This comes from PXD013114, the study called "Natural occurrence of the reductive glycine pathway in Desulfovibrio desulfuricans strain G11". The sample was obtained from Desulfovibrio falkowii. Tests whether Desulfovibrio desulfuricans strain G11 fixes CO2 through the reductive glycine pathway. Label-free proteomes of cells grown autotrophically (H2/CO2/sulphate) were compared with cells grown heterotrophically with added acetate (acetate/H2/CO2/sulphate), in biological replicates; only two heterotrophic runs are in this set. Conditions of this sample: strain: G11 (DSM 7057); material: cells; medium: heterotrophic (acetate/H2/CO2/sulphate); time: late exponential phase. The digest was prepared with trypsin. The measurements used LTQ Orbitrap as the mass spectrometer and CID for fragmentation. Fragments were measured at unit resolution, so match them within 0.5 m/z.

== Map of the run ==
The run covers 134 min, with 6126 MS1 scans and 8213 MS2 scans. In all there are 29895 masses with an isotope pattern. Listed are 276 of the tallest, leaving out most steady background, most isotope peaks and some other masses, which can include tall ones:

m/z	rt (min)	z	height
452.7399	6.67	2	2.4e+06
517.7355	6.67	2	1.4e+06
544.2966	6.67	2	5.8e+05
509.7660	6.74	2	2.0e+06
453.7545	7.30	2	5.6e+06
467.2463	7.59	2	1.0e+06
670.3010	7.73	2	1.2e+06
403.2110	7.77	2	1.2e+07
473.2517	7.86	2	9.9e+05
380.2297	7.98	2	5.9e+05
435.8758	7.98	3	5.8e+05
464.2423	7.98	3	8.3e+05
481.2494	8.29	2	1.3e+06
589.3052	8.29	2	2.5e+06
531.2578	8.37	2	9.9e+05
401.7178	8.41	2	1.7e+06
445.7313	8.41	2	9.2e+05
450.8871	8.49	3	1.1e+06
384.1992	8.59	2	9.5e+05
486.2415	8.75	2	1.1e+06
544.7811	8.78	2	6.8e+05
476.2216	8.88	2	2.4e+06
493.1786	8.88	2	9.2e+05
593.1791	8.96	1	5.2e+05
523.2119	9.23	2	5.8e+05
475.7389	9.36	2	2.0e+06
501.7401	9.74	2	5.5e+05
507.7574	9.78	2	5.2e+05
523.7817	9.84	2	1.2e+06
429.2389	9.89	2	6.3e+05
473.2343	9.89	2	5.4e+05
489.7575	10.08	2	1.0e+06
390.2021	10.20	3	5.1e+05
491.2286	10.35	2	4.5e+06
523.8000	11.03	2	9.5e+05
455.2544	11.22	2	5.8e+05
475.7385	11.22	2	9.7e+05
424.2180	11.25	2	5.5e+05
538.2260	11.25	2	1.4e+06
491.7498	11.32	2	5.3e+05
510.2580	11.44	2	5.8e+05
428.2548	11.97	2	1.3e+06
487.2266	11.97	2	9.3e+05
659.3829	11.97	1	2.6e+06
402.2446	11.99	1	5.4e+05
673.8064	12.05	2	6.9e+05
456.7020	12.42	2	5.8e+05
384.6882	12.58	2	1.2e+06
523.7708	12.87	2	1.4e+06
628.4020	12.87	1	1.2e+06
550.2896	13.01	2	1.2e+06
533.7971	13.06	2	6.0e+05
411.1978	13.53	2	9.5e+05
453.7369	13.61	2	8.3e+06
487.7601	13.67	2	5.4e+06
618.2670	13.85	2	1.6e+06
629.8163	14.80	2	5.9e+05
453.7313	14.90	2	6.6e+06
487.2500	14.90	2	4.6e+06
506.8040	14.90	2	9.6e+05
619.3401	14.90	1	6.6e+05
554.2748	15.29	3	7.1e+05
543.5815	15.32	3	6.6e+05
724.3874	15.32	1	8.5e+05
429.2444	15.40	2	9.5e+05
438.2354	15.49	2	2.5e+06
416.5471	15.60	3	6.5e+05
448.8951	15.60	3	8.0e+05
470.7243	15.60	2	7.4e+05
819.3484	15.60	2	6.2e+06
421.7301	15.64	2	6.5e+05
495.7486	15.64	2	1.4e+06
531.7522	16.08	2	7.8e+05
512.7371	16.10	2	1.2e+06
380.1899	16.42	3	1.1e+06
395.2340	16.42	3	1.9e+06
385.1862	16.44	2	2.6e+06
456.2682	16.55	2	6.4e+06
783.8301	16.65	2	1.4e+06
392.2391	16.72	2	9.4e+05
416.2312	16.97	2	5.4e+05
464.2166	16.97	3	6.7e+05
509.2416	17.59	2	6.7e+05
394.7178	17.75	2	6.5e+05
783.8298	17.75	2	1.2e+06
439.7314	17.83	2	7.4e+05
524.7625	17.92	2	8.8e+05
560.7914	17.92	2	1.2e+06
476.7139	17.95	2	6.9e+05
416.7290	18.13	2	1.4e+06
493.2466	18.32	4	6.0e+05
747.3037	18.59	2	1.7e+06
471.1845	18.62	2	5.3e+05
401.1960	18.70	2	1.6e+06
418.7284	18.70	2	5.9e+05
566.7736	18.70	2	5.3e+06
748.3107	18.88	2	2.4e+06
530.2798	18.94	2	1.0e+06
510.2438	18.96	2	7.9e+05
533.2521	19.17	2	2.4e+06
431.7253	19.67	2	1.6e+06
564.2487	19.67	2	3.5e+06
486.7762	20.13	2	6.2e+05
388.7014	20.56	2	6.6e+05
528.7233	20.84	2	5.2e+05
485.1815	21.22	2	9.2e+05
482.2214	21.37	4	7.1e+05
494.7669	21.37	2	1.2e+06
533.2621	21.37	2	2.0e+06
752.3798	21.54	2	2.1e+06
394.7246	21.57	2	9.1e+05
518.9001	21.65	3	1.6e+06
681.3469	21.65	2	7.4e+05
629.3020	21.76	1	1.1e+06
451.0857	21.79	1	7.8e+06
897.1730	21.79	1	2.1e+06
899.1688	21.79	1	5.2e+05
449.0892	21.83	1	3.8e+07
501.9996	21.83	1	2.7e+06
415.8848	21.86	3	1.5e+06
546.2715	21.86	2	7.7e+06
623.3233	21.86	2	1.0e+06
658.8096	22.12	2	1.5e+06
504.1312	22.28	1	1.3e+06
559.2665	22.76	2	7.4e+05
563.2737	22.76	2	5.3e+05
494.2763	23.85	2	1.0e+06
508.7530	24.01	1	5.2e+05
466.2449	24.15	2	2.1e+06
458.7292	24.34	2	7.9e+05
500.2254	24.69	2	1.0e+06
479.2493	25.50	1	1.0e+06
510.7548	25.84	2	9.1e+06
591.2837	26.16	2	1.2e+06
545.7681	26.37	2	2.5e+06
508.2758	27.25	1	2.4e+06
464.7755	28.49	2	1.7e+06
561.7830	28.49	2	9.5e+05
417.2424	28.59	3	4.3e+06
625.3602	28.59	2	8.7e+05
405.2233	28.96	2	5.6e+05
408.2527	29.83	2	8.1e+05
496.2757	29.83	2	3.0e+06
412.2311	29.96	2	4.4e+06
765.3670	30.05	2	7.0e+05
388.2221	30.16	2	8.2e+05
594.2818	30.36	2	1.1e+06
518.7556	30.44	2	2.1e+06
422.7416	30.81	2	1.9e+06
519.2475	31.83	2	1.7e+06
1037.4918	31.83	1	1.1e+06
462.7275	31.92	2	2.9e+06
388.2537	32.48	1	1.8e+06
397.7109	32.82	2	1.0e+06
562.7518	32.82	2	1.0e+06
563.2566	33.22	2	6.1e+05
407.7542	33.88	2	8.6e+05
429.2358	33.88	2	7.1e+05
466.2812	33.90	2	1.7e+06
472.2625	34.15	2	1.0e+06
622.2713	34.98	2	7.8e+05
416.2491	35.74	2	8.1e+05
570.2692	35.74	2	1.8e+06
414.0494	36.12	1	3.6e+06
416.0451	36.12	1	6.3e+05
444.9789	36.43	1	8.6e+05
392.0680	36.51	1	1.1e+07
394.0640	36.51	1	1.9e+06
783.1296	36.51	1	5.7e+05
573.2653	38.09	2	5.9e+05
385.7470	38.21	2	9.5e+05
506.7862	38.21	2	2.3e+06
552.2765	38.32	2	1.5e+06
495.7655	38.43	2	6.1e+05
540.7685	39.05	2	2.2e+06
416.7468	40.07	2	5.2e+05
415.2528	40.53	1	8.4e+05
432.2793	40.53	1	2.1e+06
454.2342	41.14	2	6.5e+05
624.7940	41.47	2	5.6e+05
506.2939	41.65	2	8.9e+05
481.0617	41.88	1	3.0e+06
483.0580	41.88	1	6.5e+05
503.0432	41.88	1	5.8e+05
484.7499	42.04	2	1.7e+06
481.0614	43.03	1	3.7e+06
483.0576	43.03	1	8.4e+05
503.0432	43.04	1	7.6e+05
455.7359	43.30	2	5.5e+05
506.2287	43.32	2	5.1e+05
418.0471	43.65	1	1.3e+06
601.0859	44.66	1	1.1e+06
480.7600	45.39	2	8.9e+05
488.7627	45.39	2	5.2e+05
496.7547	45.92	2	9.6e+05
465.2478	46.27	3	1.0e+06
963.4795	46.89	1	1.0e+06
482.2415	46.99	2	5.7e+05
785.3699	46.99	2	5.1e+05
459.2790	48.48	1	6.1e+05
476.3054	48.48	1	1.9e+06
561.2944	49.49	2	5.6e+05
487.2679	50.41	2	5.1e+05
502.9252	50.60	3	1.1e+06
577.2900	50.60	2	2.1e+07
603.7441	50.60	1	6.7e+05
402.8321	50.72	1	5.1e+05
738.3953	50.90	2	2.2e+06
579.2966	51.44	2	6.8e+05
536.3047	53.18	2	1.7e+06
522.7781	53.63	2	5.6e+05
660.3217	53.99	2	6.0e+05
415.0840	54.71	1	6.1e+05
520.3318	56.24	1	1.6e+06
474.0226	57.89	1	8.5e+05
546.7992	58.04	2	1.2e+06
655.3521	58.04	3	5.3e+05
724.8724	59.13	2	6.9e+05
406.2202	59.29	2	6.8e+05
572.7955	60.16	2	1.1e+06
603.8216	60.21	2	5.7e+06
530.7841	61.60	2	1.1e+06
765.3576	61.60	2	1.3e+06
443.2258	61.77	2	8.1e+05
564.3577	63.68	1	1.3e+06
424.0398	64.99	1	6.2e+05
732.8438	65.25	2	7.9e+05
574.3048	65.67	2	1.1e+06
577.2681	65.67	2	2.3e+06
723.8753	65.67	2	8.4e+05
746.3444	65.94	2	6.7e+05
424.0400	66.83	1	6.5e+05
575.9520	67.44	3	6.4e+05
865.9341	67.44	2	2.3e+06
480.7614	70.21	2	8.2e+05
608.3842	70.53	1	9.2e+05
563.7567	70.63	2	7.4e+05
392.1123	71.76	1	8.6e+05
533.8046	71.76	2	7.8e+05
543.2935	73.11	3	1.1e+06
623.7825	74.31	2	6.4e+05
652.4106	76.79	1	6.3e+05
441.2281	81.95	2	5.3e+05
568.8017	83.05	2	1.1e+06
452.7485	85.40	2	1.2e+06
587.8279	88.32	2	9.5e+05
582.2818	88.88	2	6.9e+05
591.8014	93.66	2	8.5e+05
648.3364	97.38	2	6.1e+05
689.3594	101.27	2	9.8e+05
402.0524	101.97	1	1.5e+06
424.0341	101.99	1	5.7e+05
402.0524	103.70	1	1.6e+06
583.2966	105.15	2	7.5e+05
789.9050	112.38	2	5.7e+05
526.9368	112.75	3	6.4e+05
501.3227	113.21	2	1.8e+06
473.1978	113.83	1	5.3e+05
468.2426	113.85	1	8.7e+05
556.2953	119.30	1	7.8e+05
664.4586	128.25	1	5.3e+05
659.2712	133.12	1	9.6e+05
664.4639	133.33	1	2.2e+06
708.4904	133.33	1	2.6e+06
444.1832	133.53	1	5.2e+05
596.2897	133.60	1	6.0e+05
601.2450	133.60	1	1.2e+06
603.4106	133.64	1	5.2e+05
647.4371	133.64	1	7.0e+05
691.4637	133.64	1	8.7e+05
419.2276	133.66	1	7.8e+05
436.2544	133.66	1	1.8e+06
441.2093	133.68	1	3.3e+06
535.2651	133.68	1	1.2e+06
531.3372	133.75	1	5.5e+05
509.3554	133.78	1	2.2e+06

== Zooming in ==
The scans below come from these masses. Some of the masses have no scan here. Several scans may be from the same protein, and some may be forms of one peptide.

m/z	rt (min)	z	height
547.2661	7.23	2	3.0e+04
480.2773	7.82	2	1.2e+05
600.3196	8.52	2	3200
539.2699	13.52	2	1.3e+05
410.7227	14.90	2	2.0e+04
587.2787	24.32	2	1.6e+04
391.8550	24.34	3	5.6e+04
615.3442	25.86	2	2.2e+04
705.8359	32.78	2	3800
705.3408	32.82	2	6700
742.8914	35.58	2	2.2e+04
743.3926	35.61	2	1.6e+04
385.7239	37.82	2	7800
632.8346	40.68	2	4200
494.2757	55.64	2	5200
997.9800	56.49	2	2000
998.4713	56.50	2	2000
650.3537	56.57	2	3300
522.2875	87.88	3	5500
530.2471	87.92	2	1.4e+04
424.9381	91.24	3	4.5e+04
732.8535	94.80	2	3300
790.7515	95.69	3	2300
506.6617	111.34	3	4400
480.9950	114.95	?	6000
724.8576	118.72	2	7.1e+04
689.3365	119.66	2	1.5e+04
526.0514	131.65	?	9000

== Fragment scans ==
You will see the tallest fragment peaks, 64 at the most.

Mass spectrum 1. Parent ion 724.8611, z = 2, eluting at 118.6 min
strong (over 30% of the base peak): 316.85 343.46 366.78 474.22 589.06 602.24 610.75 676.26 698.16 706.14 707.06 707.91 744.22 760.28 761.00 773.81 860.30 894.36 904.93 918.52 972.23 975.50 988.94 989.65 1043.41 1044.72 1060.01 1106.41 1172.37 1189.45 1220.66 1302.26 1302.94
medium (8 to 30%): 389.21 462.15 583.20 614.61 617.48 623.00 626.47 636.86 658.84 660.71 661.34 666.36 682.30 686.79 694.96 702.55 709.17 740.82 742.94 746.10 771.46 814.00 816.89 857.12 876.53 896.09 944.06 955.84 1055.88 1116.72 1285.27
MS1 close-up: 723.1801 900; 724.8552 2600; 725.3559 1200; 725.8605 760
Top hit: DLNMDC(pam)IIAEIK - confident, 99%
Identified fragments: 389.21 y3; 474.22 b4; 589.06 b5; 610.75 y10++; 746.10 b6-NH3; 860.30 y7; 975.50 y8; 1106.41 y9; 1189.45 b10; 1220.66 y10

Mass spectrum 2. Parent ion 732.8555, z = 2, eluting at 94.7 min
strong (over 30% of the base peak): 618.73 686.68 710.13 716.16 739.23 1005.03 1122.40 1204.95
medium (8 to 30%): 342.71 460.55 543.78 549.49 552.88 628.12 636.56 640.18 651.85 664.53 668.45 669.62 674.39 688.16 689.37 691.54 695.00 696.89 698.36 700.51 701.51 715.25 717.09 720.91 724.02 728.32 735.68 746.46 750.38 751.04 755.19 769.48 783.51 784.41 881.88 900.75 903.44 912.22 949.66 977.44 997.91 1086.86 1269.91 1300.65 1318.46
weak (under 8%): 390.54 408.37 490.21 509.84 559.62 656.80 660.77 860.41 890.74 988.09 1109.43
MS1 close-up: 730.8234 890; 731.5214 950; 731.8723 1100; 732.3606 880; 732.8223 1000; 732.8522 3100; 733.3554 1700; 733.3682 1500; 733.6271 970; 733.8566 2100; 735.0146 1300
Against scan 1, this peptide measures about 15.99 Da heavier. The peaks in common include scan 1's y7. Moved by the same mass, divided by the ion's charge: that scan's b4 to 490.21, y9 to 1122.40, y10++ to 618.73.
Top hit: DLNM(ox)DC(pam)IIAEIK - confident, 99%
Identified fragments: 490.21 b4; 618.73 y10++; 686.68 y6; 724.02 precursor-H2O++; 860.41 y7; 1005.03 b8; 1122.40 y9; 1318.46 b11

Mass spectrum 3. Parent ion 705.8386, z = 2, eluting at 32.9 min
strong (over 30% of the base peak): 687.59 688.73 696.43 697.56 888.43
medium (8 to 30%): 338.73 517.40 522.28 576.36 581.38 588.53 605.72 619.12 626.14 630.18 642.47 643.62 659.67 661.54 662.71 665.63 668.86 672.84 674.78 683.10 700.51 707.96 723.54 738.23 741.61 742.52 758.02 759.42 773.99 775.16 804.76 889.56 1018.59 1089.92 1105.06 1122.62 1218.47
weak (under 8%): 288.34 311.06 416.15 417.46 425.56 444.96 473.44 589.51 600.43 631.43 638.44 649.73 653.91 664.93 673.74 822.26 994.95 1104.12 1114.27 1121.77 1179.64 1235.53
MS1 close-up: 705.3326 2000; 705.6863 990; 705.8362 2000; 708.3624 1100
Top hit: FSSAENADATQLR selected as M+1 - confident, 99%
Protein: Protein-export membrane protein SecF (secF, A0ABQ0E584)
Identified fragments: 288.34 y2; 416.15 y3; 444.96 y8++; 517.40 y4; 522.28 b5; 588.53 y5 or y11++; 696.43 precursor-H2O++; 822.26 b8; 888.43 y8; 889.56 y8 M+1; 1122.62 b11; 1218.47 b12-NH3; 1235.53 b12

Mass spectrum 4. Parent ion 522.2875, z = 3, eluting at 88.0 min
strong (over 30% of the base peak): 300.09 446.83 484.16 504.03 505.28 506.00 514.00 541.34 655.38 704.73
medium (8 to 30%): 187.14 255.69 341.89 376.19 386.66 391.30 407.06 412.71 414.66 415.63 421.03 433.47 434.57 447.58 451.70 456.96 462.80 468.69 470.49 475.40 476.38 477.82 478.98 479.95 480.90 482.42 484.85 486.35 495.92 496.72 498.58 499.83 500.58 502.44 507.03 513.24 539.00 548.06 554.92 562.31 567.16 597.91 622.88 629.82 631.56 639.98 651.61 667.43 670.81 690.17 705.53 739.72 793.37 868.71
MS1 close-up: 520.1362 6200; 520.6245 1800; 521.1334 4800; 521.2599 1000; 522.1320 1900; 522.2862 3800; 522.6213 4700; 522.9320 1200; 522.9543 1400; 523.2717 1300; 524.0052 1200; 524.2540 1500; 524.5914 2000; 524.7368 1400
Top hit: GVVDIAGGTAHIPVMK - probable, 90%
Protein: Phosphate-binding protein (Defa_17540, A0ABQ0E9G3)
Identified fragments: 484.16 b5; 506.00 y10++; 541.34 y11++; 597.91 y12++; 655.38 y13++; 704.73 y14++

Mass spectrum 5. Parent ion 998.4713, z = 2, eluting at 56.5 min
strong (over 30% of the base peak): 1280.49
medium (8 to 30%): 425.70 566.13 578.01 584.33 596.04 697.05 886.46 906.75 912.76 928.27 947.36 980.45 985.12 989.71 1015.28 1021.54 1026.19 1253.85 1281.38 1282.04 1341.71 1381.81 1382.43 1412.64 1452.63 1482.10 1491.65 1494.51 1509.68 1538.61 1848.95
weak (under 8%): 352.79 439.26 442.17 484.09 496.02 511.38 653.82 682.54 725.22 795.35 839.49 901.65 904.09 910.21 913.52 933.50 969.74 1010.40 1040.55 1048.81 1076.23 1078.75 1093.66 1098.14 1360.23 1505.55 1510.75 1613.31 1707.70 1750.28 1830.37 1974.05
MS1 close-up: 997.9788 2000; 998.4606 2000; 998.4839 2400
Top hit: GISIDGATPSQENAASGEYK selected as M+1 - confident, 99%
Protein: Phosphate-binding protein (Defa_17540, A0ABQ0E9G3)
Identified fragments: 439.26 y3; 682.54 y13-H2O++; 725.22 y7; 839.49 y8; 904.09 y18-H2O++; 969.74 y19++; 1010.40 b11-NH3; 1280.49 y12; 1281.38 y12 M+1; 1341.71 b14; 1381.81 y13; 1412.64 b15; 1452.63 y14; 1491.65 y15-H2O; 1509.68 y15; 1510.75 y15 M+1; 1538.61 b17-H2O; 1848.95 b19

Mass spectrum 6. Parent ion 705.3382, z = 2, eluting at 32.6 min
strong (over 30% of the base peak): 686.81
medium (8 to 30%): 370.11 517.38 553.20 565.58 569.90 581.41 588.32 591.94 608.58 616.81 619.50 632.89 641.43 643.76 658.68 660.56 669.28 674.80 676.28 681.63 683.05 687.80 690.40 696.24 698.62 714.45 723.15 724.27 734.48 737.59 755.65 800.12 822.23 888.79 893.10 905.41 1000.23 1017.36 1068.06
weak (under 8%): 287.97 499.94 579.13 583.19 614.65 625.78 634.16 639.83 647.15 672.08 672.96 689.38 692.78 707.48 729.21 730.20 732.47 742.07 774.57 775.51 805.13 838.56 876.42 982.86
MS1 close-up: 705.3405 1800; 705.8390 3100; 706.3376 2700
Top hit: FSSAENADATQLR - confident, 99%
Protein: Protein-export membrane protein SecF (secF, A0ABQ0E584)
Identified fragments: 287.97 y2; 517.38 y4; 588.32 y5; 689.38 b7-H2O; 696.24 precursor-H2O++; 805.13 b8-NH3; 822.23 b8; 876.42 b9-NH3; 893.10 b9; 1017.36 y9

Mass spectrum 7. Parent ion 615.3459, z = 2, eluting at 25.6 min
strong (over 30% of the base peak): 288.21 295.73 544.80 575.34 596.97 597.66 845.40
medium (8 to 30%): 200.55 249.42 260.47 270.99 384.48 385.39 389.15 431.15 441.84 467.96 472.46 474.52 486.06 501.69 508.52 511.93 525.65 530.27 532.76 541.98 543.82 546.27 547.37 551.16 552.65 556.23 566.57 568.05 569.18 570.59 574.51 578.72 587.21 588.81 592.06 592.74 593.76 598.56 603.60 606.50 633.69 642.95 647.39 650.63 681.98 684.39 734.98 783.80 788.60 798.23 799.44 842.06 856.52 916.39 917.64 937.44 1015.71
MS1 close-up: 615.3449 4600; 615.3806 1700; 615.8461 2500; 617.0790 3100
Top hit: ITVAGGGSGVGVQK - confident, 99%
Protein: Phosphate-binding protein (Defa_17540, A0ABQ0E9G3)
Identified fragments: 431.15 y4; 508.52 y12++; 530.27 y5; 556.23 b7; 587.21 y6; 606.50 precursor-H2O++; 788.60 y9; 799.44 b10; 845.40 y10; 856.52 b11; 916.39 y11; 937.44 b12-H2O; 1015.71 y12

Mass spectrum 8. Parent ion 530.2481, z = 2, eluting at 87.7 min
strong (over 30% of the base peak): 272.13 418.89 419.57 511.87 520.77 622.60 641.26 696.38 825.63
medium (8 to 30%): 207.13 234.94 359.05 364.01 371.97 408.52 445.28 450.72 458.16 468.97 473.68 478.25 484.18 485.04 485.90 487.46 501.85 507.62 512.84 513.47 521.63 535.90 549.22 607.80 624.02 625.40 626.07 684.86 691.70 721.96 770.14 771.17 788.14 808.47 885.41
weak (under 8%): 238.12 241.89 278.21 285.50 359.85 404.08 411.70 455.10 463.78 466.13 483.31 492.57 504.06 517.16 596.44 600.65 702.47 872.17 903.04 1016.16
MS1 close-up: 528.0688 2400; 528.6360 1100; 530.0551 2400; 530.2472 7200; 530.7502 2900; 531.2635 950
Top hit: SFENYFPR - confident, 99%
Protein: Small ribosomal subunit protein uS9 (rpsI, A0ABQ0E7V0)
Identified fragments: 207.13 a2; 234.94 b2; 272.13 y2; 364.01 b3; 418.89 y3; 478.25 b4; 520.77 precursor-H2O++; 641.26 b5; 696.38 y5; 788.14 b6; 825.63 y6; 885.41 b7

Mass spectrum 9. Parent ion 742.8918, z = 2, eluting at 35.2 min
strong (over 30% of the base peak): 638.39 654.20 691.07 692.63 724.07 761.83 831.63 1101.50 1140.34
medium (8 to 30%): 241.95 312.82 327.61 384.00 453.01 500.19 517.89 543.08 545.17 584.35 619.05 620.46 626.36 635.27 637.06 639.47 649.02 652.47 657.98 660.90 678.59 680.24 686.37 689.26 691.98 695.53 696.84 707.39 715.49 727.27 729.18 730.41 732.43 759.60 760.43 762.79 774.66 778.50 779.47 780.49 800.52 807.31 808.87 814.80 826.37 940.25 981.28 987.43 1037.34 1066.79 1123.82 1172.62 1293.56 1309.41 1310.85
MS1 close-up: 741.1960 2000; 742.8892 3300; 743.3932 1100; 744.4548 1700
Top hit: VNVAGGGVTGQAEAVR - confident, 99%
Protein: Small ribosomal subunit protein uS9 (rpsI, A0ABQ0E7V0)
Identified fragments: 545.17 y5; 654.20 b8; 730.41 y7; 831.63 y8; 987.43 y10; 1101.50 y12; 1140.34 b13; 1172.62 y13; 1310.85 b15

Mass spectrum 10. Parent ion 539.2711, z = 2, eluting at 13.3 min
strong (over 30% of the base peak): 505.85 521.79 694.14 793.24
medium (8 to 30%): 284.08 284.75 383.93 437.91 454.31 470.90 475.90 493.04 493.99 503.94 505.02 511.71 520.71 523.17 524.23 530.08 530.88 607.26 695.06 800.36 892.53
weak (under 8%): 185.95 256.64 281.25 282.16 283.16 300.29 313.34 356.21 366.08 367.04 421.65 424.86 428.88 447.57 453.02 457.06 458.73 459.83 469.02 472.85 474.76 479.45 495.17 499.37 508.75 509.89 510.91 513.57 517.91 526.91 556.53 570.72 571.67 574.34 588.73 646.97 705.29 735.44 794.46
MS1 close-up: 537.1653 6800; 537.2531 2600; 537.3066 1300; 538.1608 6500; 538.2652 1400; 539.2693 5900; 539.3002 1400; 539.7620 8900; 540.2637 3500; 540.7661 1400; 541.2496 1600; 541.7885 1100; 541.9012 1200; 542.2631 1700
Top hit: ANVVSSNGAMK - confident, 99%
Protein: Phosphate-binding protein (Defa_17540, A0ABQ0E9G3)
Identified fragments: 185.95 b2; 356.21 a4; 366.08 b4-H2O; 367.04 b4-NH3; 383.93 b4; 453.02 b5-H2O; 470.90 b5; 503.94 y10++; 607.26 y6; 694.14 y7; 695.06 y7 M+1; 793.24 y8; 800.36 b9; 892.53 y9

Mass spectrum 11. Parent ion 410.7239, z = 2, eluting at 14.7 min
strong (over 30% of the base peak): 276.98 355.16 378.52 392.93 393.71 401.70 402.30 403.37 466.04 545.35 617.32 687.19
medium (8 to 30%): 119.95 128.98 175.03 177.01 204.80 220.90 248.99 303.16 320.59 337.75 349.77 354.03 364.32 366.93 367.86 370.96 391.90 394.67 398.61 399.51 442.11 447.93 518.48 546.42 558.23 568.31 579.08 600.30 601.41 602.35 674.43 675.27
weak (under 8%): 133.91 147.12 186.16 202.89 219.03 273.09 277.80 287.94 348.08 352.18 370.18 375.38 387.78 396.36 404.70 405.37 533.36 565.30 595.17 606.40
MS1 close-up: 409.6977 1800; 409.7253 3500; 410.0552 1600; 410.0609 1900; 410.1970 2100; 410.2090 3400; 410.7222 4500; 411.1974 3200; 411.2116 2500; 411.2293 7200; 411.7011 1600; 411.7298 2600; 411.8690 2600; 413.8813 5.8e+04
Top hit: KLLSGTSD - probable, 95%
Protein: Aminotransferase class I/II-fold pyridoxal phosphate-dependent enzyme (Defa_27910, A0ABQ0EBW8)
Identified fragments: 133.91 y1; 202.89 y2-H2O; 220.90 y2; 355.16 b3; 401.70 precursor-H2O++; 442.11 b4; 466.04 y5; 579.08 y6; 600.30 b6; 601.41 b6 M+1; 687.19 b7

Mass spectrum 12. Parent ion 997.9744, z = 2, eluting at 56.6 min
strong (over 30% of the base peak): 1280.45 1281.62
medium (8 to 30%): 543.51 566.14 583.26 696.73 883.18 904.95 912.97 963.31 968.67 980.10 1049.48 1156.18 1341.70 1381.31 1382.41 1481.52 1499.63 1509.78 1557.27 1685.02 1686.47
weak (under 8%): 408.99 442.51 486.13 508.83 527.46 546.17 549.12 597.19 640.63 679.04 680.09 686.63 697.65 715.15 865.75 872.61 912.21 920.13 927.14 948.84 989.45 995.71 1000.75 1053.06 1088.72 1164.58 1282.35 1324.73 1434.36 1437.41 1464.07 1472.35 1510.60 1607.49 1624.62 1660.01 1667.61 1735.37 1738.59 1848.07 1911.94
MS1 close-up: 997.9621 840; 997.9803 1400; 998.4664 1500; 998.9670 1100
Top hit: GISIDGATPSQENAASGEYK - probable, 90%
Protein: Phosphate-binding protein (Defa_17540, A0ABQ0E9G3)
Identified fragments: 486.13 b5; 543.51 b6; 566.14 y5-NH3; 583.26 y5; 715.15 b8; 912.97 y18++; 968.67 y9; 1280.45 y12; 1281.62 y12 M+1; 1324.73 b14-NH3; 1341.70 b14; 1381.31 y13; 1481.52 b16-H2O; 1499.63 b16; 1509.78 y15; 1510.60 y15 M+1; 1624.62 y16; 1667.61 b18-H2O

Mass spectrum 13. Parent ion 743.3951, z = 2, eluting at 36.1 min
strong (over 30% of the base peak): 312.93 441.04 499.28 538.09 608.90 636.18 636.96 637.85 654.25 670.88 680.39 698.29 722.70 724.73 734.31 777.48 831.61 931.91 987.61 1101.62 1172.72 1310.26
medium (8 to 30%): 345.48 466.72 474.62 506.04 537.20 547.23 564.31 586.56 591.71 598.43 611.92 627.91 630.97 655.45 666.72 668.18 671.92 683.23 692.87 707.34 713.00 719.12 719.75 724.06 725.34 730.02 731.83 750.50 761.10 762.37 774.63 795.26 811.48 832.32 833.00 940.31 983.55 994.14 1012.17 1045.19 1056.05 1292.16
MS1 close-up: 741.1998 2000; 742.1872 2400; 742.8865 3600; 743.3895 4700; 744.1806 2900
Top hit: VNVAGGGVTGQAEAVR selected as M+1 - confident, 99%
Protein: Small ribosomal subunit protein uS9 (rpsI, A0ABQ0E7V0)
Identified fragments: 345.48 y3; 537.20 b7-H2O; 654.25 b8; 734.31 precursor-H2O++; 831.61 y8; 987.61 y10; 1101.62 y12; 1172.72 y13

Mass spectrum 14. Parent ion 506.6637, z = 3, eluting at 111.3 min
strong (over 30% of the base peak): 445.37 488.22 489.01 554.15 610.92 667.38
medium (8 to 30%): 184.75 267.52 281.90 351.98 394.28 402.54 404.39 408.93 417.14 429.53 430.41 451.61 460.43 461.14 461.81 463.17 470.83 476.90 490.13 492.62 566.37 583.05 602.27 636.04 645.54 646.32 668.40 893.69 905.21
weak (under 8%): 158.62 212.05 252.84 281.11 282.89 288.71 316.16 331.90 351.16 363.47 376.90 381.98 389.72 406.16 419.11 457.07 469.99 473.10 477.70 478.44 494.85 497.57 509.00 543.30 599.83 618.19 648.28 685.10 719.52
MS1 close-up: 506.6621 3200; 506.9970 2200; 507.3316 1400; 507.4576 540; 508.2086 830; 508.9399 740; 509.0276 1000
Top hit: ALLLVDPALRPVLK - probable, 90%
Protein: Small ribosomal subunit protein uS9 (rpsI, A0ABQ0E7V0)
Identified fragments: 554.15 y10++; 610.92 y11++; 667.38 y12++; 893.69 y8

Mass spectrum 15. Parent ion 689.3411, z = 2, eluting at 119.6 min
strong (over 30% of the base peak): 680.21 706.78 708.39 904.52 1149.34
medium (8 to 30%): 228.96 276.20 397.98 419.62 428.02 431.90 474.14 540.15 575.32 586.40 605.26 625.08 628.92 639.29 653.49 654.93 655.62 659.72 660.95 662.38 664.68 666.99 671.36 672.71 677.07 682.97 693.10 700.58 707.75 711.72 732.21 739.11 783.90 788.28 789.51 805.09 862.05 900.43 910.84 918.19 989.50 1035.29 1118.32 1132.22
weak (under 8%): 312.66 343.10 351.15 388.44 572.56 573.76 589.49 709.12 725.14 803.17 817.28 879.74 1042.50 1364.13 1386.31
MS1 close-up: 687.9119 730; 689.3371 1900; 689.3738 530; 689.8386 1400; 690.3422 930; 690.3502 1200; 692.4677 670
Compared with scan 1, the neutral mass is about 71.04 Da lighter. Shared peaks include scan 1's b4. Shifted by that mass, divided by the ion's charge: scan 1's b10 to 1118.32, y8 to 904.52, y9 to 1035.29, y10 to 1149.34, y10++ to 575.32.
Top hit: DLNMDCIIAEIK - confident, 99%
Identified fragments: 228.96 b2; 343.10 b3; 474.14 b4; 575.32 y10++; 680.21 precursor-H2O++; 788.28 b7-NH3; 805.09 b7; 904.52 y8; 918.19 b8; 1035.29 y9; 1118.32 b10; 1149.34 y10

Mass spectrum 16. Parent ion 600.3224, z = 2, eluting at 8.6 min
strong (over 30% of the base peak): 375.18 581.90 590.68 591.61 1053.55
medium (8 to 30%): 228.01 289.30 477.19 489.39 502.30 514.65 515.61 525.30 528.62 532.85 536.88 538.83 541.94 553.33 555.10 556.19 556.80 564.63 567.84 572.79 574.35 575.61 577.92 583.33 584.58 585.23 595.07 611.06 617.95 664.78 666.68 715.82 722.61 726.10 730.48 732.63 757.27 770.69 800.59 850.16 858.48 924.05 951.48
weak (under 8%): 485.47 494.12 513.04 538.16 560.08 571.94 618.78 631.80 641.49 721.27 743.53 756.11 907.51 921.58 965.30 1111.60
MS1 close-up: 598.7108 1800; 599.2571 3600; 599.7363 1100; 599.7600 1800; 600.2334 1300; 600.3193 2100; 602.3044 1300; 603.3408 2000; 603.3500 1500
Top hit: VNQQQQVVEK - confident, 99%
Protein: Biosynthetic arginine decarboxylase (speA, A0ABQ0E8Q8)
Identified fragments: 375.18 y3; 730.48 y6; 858.48 y7; 907.51 b8-NH3; 1053.55 b9

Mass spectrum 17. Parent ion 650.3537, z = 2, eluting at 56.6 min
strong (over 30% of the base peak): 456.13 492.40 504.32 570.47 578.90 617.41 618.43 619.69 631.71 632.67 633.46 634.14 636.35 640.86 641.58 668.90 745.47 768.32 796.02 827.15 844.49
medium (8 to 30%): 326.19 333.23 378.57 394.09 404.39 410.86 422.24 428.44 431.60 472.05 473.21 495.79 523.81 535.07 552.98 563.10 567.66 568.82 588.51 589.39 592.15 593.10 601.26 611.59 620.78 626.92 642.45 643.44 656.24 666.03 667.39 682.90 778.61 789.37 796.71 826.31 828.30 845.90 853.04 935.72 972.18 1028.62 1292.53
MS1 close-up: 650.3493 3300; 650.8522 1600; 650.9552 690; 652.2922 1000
Top hit: VGEGIVQIGNTGR - confident, 99%
Protein: Phosphate-binding protein (Defa_17540, A0ABQ0E9G3)
Identified fragments: 333.23 y3; 504.32 y5; 617.41 y6; 640.86 precursor-H2O++; 745.47 y7; 844.49 y8

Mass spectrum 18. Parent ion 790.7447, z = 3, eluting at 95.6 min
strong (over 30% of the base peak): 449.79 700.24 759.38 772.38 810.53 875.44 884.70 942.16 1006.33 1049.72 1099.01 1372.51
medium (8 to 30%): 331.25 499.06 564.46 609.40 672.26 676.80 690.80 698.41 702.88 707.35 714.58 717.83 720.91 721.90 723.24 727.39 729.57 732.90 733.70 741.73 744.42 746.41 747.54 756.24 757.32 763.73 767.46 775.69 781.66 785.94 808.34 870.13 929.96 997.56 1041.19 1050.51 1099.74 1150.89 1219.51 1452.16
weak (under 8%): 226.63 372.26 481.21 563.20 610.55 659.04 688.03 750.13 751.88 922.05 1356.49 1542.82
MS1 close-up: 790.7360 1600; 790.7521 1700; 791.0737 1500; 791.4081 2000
Top hit: TAVSQDPNAIGYVGIGHLDNSIK selected as M+1 - probable, 85%
Protein: Phosphate-binding protein (Defa_17540, A0ABQ0E9G3)
Identified fragments: 331.25 a4; 499.06 y9++; 609.40 b12++; 700.24 y20+++; 763.73 b16-H2O++; 772.38 b16++; 884.70 y17++; 942.16 y18++; 997.56 b10; 1006.33 y19++; 1049.72 y20++; 1099.01 y21++; 1372.51 y13

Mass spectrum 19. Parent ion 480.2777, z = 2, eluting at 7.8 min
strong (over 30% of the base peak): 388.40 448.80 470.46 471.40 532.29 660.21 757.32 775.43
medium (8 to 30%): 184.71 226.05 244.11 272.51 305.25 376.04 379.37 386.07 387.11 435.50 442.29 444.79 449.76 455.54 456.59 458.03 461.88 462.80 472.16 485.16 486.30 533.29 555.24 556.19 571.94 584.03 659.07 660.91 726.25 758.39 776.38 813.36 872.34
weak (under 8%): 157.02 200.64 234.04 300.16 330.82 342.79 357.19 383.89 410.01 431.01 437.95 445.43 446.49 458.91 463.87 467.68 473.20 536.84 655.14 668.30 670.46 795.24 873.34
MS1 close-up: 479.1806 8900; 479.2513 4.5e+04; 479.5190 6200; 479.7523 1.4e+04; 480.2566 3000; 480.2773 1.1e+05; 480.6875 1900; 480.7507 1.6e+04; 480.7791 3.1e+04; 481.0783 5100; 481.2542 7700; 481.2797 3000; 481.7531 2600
Top hit: ALDKGVAASK - confident, 99%
Protein: Phosphate-binding protein (Defa_17540, A0ABQ0E9G3)
Identified fragments: 157.02 a2; 234.04 y2; 300.16 b3; 305.25 y3; 330.82 y7++; 376.04 y4; 388.40 y8++; 410.01 b4-H2O; 444.79 y9++; 485.16 b5; 532.29 y6; 533.29 y6 M+1; 655.14 b7; 660.21 y7; 726.25 b8; 775.43 y8; 776.38 y8 M+1; 795.24 b9-H2O; 813.36 b9

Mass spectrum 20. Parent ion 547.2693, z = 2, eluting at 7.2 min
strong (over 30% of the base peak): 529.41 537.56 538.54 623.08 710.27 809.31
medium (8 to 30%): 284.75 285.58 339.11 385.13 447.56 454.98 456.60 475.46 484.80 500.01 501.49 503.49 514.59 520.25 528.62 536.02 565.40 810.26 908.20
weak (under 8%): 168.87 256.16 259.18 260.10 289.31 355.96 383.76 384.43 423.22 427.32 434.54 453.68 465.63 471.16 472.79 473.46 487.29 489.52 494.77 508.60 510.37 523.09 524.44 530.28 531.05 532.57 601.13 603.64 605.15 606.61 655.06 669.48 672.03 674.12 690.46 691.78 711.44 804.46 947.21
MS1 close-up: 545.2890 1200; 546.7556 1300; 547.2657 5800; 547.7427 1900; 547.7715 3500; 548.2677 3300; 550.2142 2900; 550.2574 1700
Compared with scan 10, this peptide measures about 16.00 Da heavier. Shared peaks include scan 10's b5. Shifted by that mass: that scan's y6 to 623.08, y7 to 710.27, y8 to 809.31, y9 to 908.20.
Top hit: ANVVSSNGAM(ox)K - confident, 99%
Protein: Phosphate-binding protein (Defa_17540, A0ABQ0E9G3)
Identified fragments: 168.87 b2-NH3; 284.75 b3; 454.98 y9++; 471.16 b5; 536.02 y5; 538.54 precursor-H2O++; 605.15 y6-H2O; 623.08 y6; 655.06 b7-NH3; 672.03 b7; 710.27 y7; 711.44 y7 M+1; 809.31 y8; 810.26 y8 M+1; 908.20 y9; 947.21 b10

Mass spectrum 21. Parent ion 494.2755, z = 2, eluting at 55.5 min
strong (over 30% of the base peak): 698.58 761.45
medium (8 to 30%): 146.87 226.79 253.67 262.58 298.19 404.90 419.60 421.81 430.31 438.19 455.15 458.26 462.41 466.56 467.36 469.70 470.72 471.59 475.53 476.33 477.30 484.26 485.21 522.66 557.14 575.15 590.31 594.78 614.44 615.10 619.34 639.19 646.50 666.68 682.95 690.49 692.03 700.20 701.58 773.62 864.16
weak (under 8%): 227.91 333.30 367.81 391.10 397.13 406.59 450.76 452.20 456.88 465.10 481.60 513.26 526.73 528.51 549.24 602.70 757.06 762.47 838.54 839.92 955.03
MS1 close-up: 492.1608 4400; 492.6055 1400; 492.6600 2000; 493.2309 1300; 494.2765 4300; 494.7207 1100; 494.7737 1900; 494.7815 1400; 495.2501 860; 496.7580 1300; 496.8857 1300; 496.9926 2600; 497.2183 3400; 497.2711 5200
Top hit: LLADALESR - confident, 99%
Protein: proton-translocating NAD(P)(+) transhydrogenase (Defa_25480, A0ABQ0EBB2)
Identified fragments: 298.19 b3; 391.10 y3; 484.26 b5; 575.15 y5; 690.49 y6; 761.45 y7; 762.47 y7 M+1

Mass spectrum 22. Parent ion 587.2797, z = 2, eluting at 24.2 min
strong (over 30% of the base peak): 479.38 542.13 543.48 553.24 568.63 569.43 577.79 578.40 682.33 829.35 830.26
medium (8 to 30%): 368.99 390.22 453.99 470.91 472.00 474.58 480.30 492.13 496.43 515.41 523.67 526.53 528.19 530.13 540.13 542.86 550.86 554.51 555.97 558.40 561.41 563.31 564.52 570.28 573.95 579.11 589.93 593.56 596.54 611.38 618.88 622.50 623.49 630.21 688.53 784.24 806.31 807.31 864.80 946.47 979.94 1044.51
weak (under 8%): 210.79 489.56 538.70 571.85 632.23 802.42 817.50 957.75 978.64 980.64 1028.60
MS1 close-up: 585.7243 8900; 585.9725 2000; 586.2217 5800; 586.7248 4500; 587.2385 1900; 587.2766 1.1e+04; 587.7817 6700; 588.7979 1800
Top hit: SEKFEYGTGR - confident, 99%
Protein: Small ribosomal subunit protein uS9 (rpsI, A0ABQ0E7V0)
Identified fragments: 390.22 y4; 479.38 y8++; 492.13 b4; 553.24 y5; 577.79 precursor-H2O++; 682.33 y6; 784.24 b6; 829.35 y7; 830.26 y7 M+1

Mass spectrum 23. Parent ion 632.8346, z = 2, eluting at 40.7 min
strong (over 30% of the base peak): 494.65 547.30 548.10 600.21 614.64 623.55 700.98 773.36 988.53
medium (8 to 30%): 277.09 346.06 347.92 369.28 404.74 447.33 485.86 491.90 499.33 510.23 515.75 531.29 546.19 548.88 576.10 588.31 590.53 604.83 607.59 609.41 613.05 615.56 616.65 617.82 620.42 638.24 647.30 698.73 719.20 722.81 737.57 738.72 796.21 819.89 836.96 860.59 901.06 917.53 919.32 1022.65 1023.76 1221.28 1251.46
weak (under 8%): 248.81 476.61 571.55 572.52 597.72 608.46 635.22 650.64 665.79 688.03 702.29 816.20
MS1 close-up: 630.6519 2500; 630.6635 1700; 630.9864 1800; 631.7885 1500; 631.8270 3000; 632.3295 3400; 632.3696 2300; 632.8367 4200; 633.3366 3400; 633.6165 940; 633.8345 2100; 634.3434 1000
Top hit: IYAGSGGITVNGR - confident, 99%
Protein: Small ribosomal subunit protein uS9 (rpsI, A0ABQ0E7V0)
Identified fragments: 277.09 b2; 346.06 y3; 347.92 b3; 491.90 b5; 494.65 y11++; 531.29 b6-H2O; 546.19 y5; 576.10 y12++; 588.31 b7-H2O; 623.55 precursor-H2O++; 702.29 b8-NH3; 719.20 b8; 773.36 y8; 860.59 y9; 917.53 y10; 919.32 b10; 988.53 y11

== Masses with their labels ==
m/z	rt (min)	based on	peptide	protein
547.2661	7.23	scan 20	ANVVSSNGAM(ox)K	Phosphate-binding protein (A0ABQ0E9G3)
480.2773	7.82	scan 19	ALDKGVAASK	Phosphate-binding protein (A0ABQ0E9G3)
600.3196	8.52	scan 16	VNQQQQVVEK	speA
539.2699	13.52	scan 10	ANVVSSNGAMK	Phosphate-binding protein (A0ABQ0E9G3)
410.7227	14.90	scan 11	KLLSGTSD	Aminotransferase class I/II-fold pyridoxal phosphate-dependent enzyme (A0ABQ0EBW8)
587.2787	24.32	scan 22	SEKFEYGTGR	rpsI
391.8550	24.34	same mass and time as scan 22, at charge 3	SEKFEYGTGR	rpsI
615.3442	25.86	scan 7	ITVAGGGSGVGVQK	Phosphate-binding protein (A0ABQ0E9G3)
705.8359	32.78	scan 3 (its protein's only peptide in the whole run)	FSSAENADATQLR selected as M+1	secF (rests on one peptide)
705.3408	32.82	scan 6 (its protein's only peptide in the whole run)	FSSAENADATQLR	secF (rests on one peptide)
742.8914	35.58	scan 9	VNVAGGGVTGQAEAVR	rpsI
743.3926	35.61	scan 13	VNVAGGGVTGQAEAVR selected as M+1	rpsI
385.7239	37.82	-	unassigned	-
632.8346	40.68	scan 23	IYAGSGGITVNGR	rpsI
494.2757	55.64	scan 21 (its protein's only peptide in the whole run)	LLADALESR	proton-translocating NAD(P)(+) transhydrogenase (A0ABQ0EBB2) (rests on one peptide)
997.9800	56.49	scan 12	GISIDGATPSQENAASGEYK	Phosphate-binding protein (A0ABQ0E9G3)
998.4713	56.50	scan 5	GISIDGATPSQENAASGEYK selected as M+1	Phosphate-binding protein (A0ABQ0E9G3)
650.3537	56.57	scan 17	VGEGIVQIGNTGR	Phosphate-binding protein (A0ABQ0E9G3)
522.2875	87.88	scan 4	GVVDIAGGTAHIPVMK	Phosphate-binding protein (A0ABQ0E9G3)
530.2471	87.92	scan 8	SFENYFPR	rpsI
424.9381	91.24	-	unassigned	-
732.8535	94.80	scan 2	DLNM(ox)DC(pam)IIAEIK	-
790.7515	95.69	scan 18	TAVSQDPNAIGYVGIGHLDNSIK selected as M+1	Phosphate-binding protein (A0ABQ0E9G3)
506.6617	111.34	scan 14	ALLLVDPALRPVLK	rpsI
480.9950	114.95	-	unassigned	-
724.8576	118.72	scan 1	DLNMDC(pam)IIAEIK	-
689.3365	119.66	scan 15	DLNMDCIIAEIK	-
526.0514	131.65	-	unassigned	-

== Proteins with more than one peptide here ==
- Scans 4, 5, 7, 10, 12, 17, 18, 19 and 20: 7 peptides of Phosphate-binding protein (Defa_17540, A0ABQ0E9G3). These scans cover residues 35-50, 65-91 and 171-234 of its 278 residues.
- Scans 8, 9, 13, 14, 22 and 23: 5 peptides of Small ribosomal subunit protein uS9 (rpsI, A0ABQ0E7V0). These scans cover residues 2-11, 21-41, 65-80 and 86-99 of its 130 residues.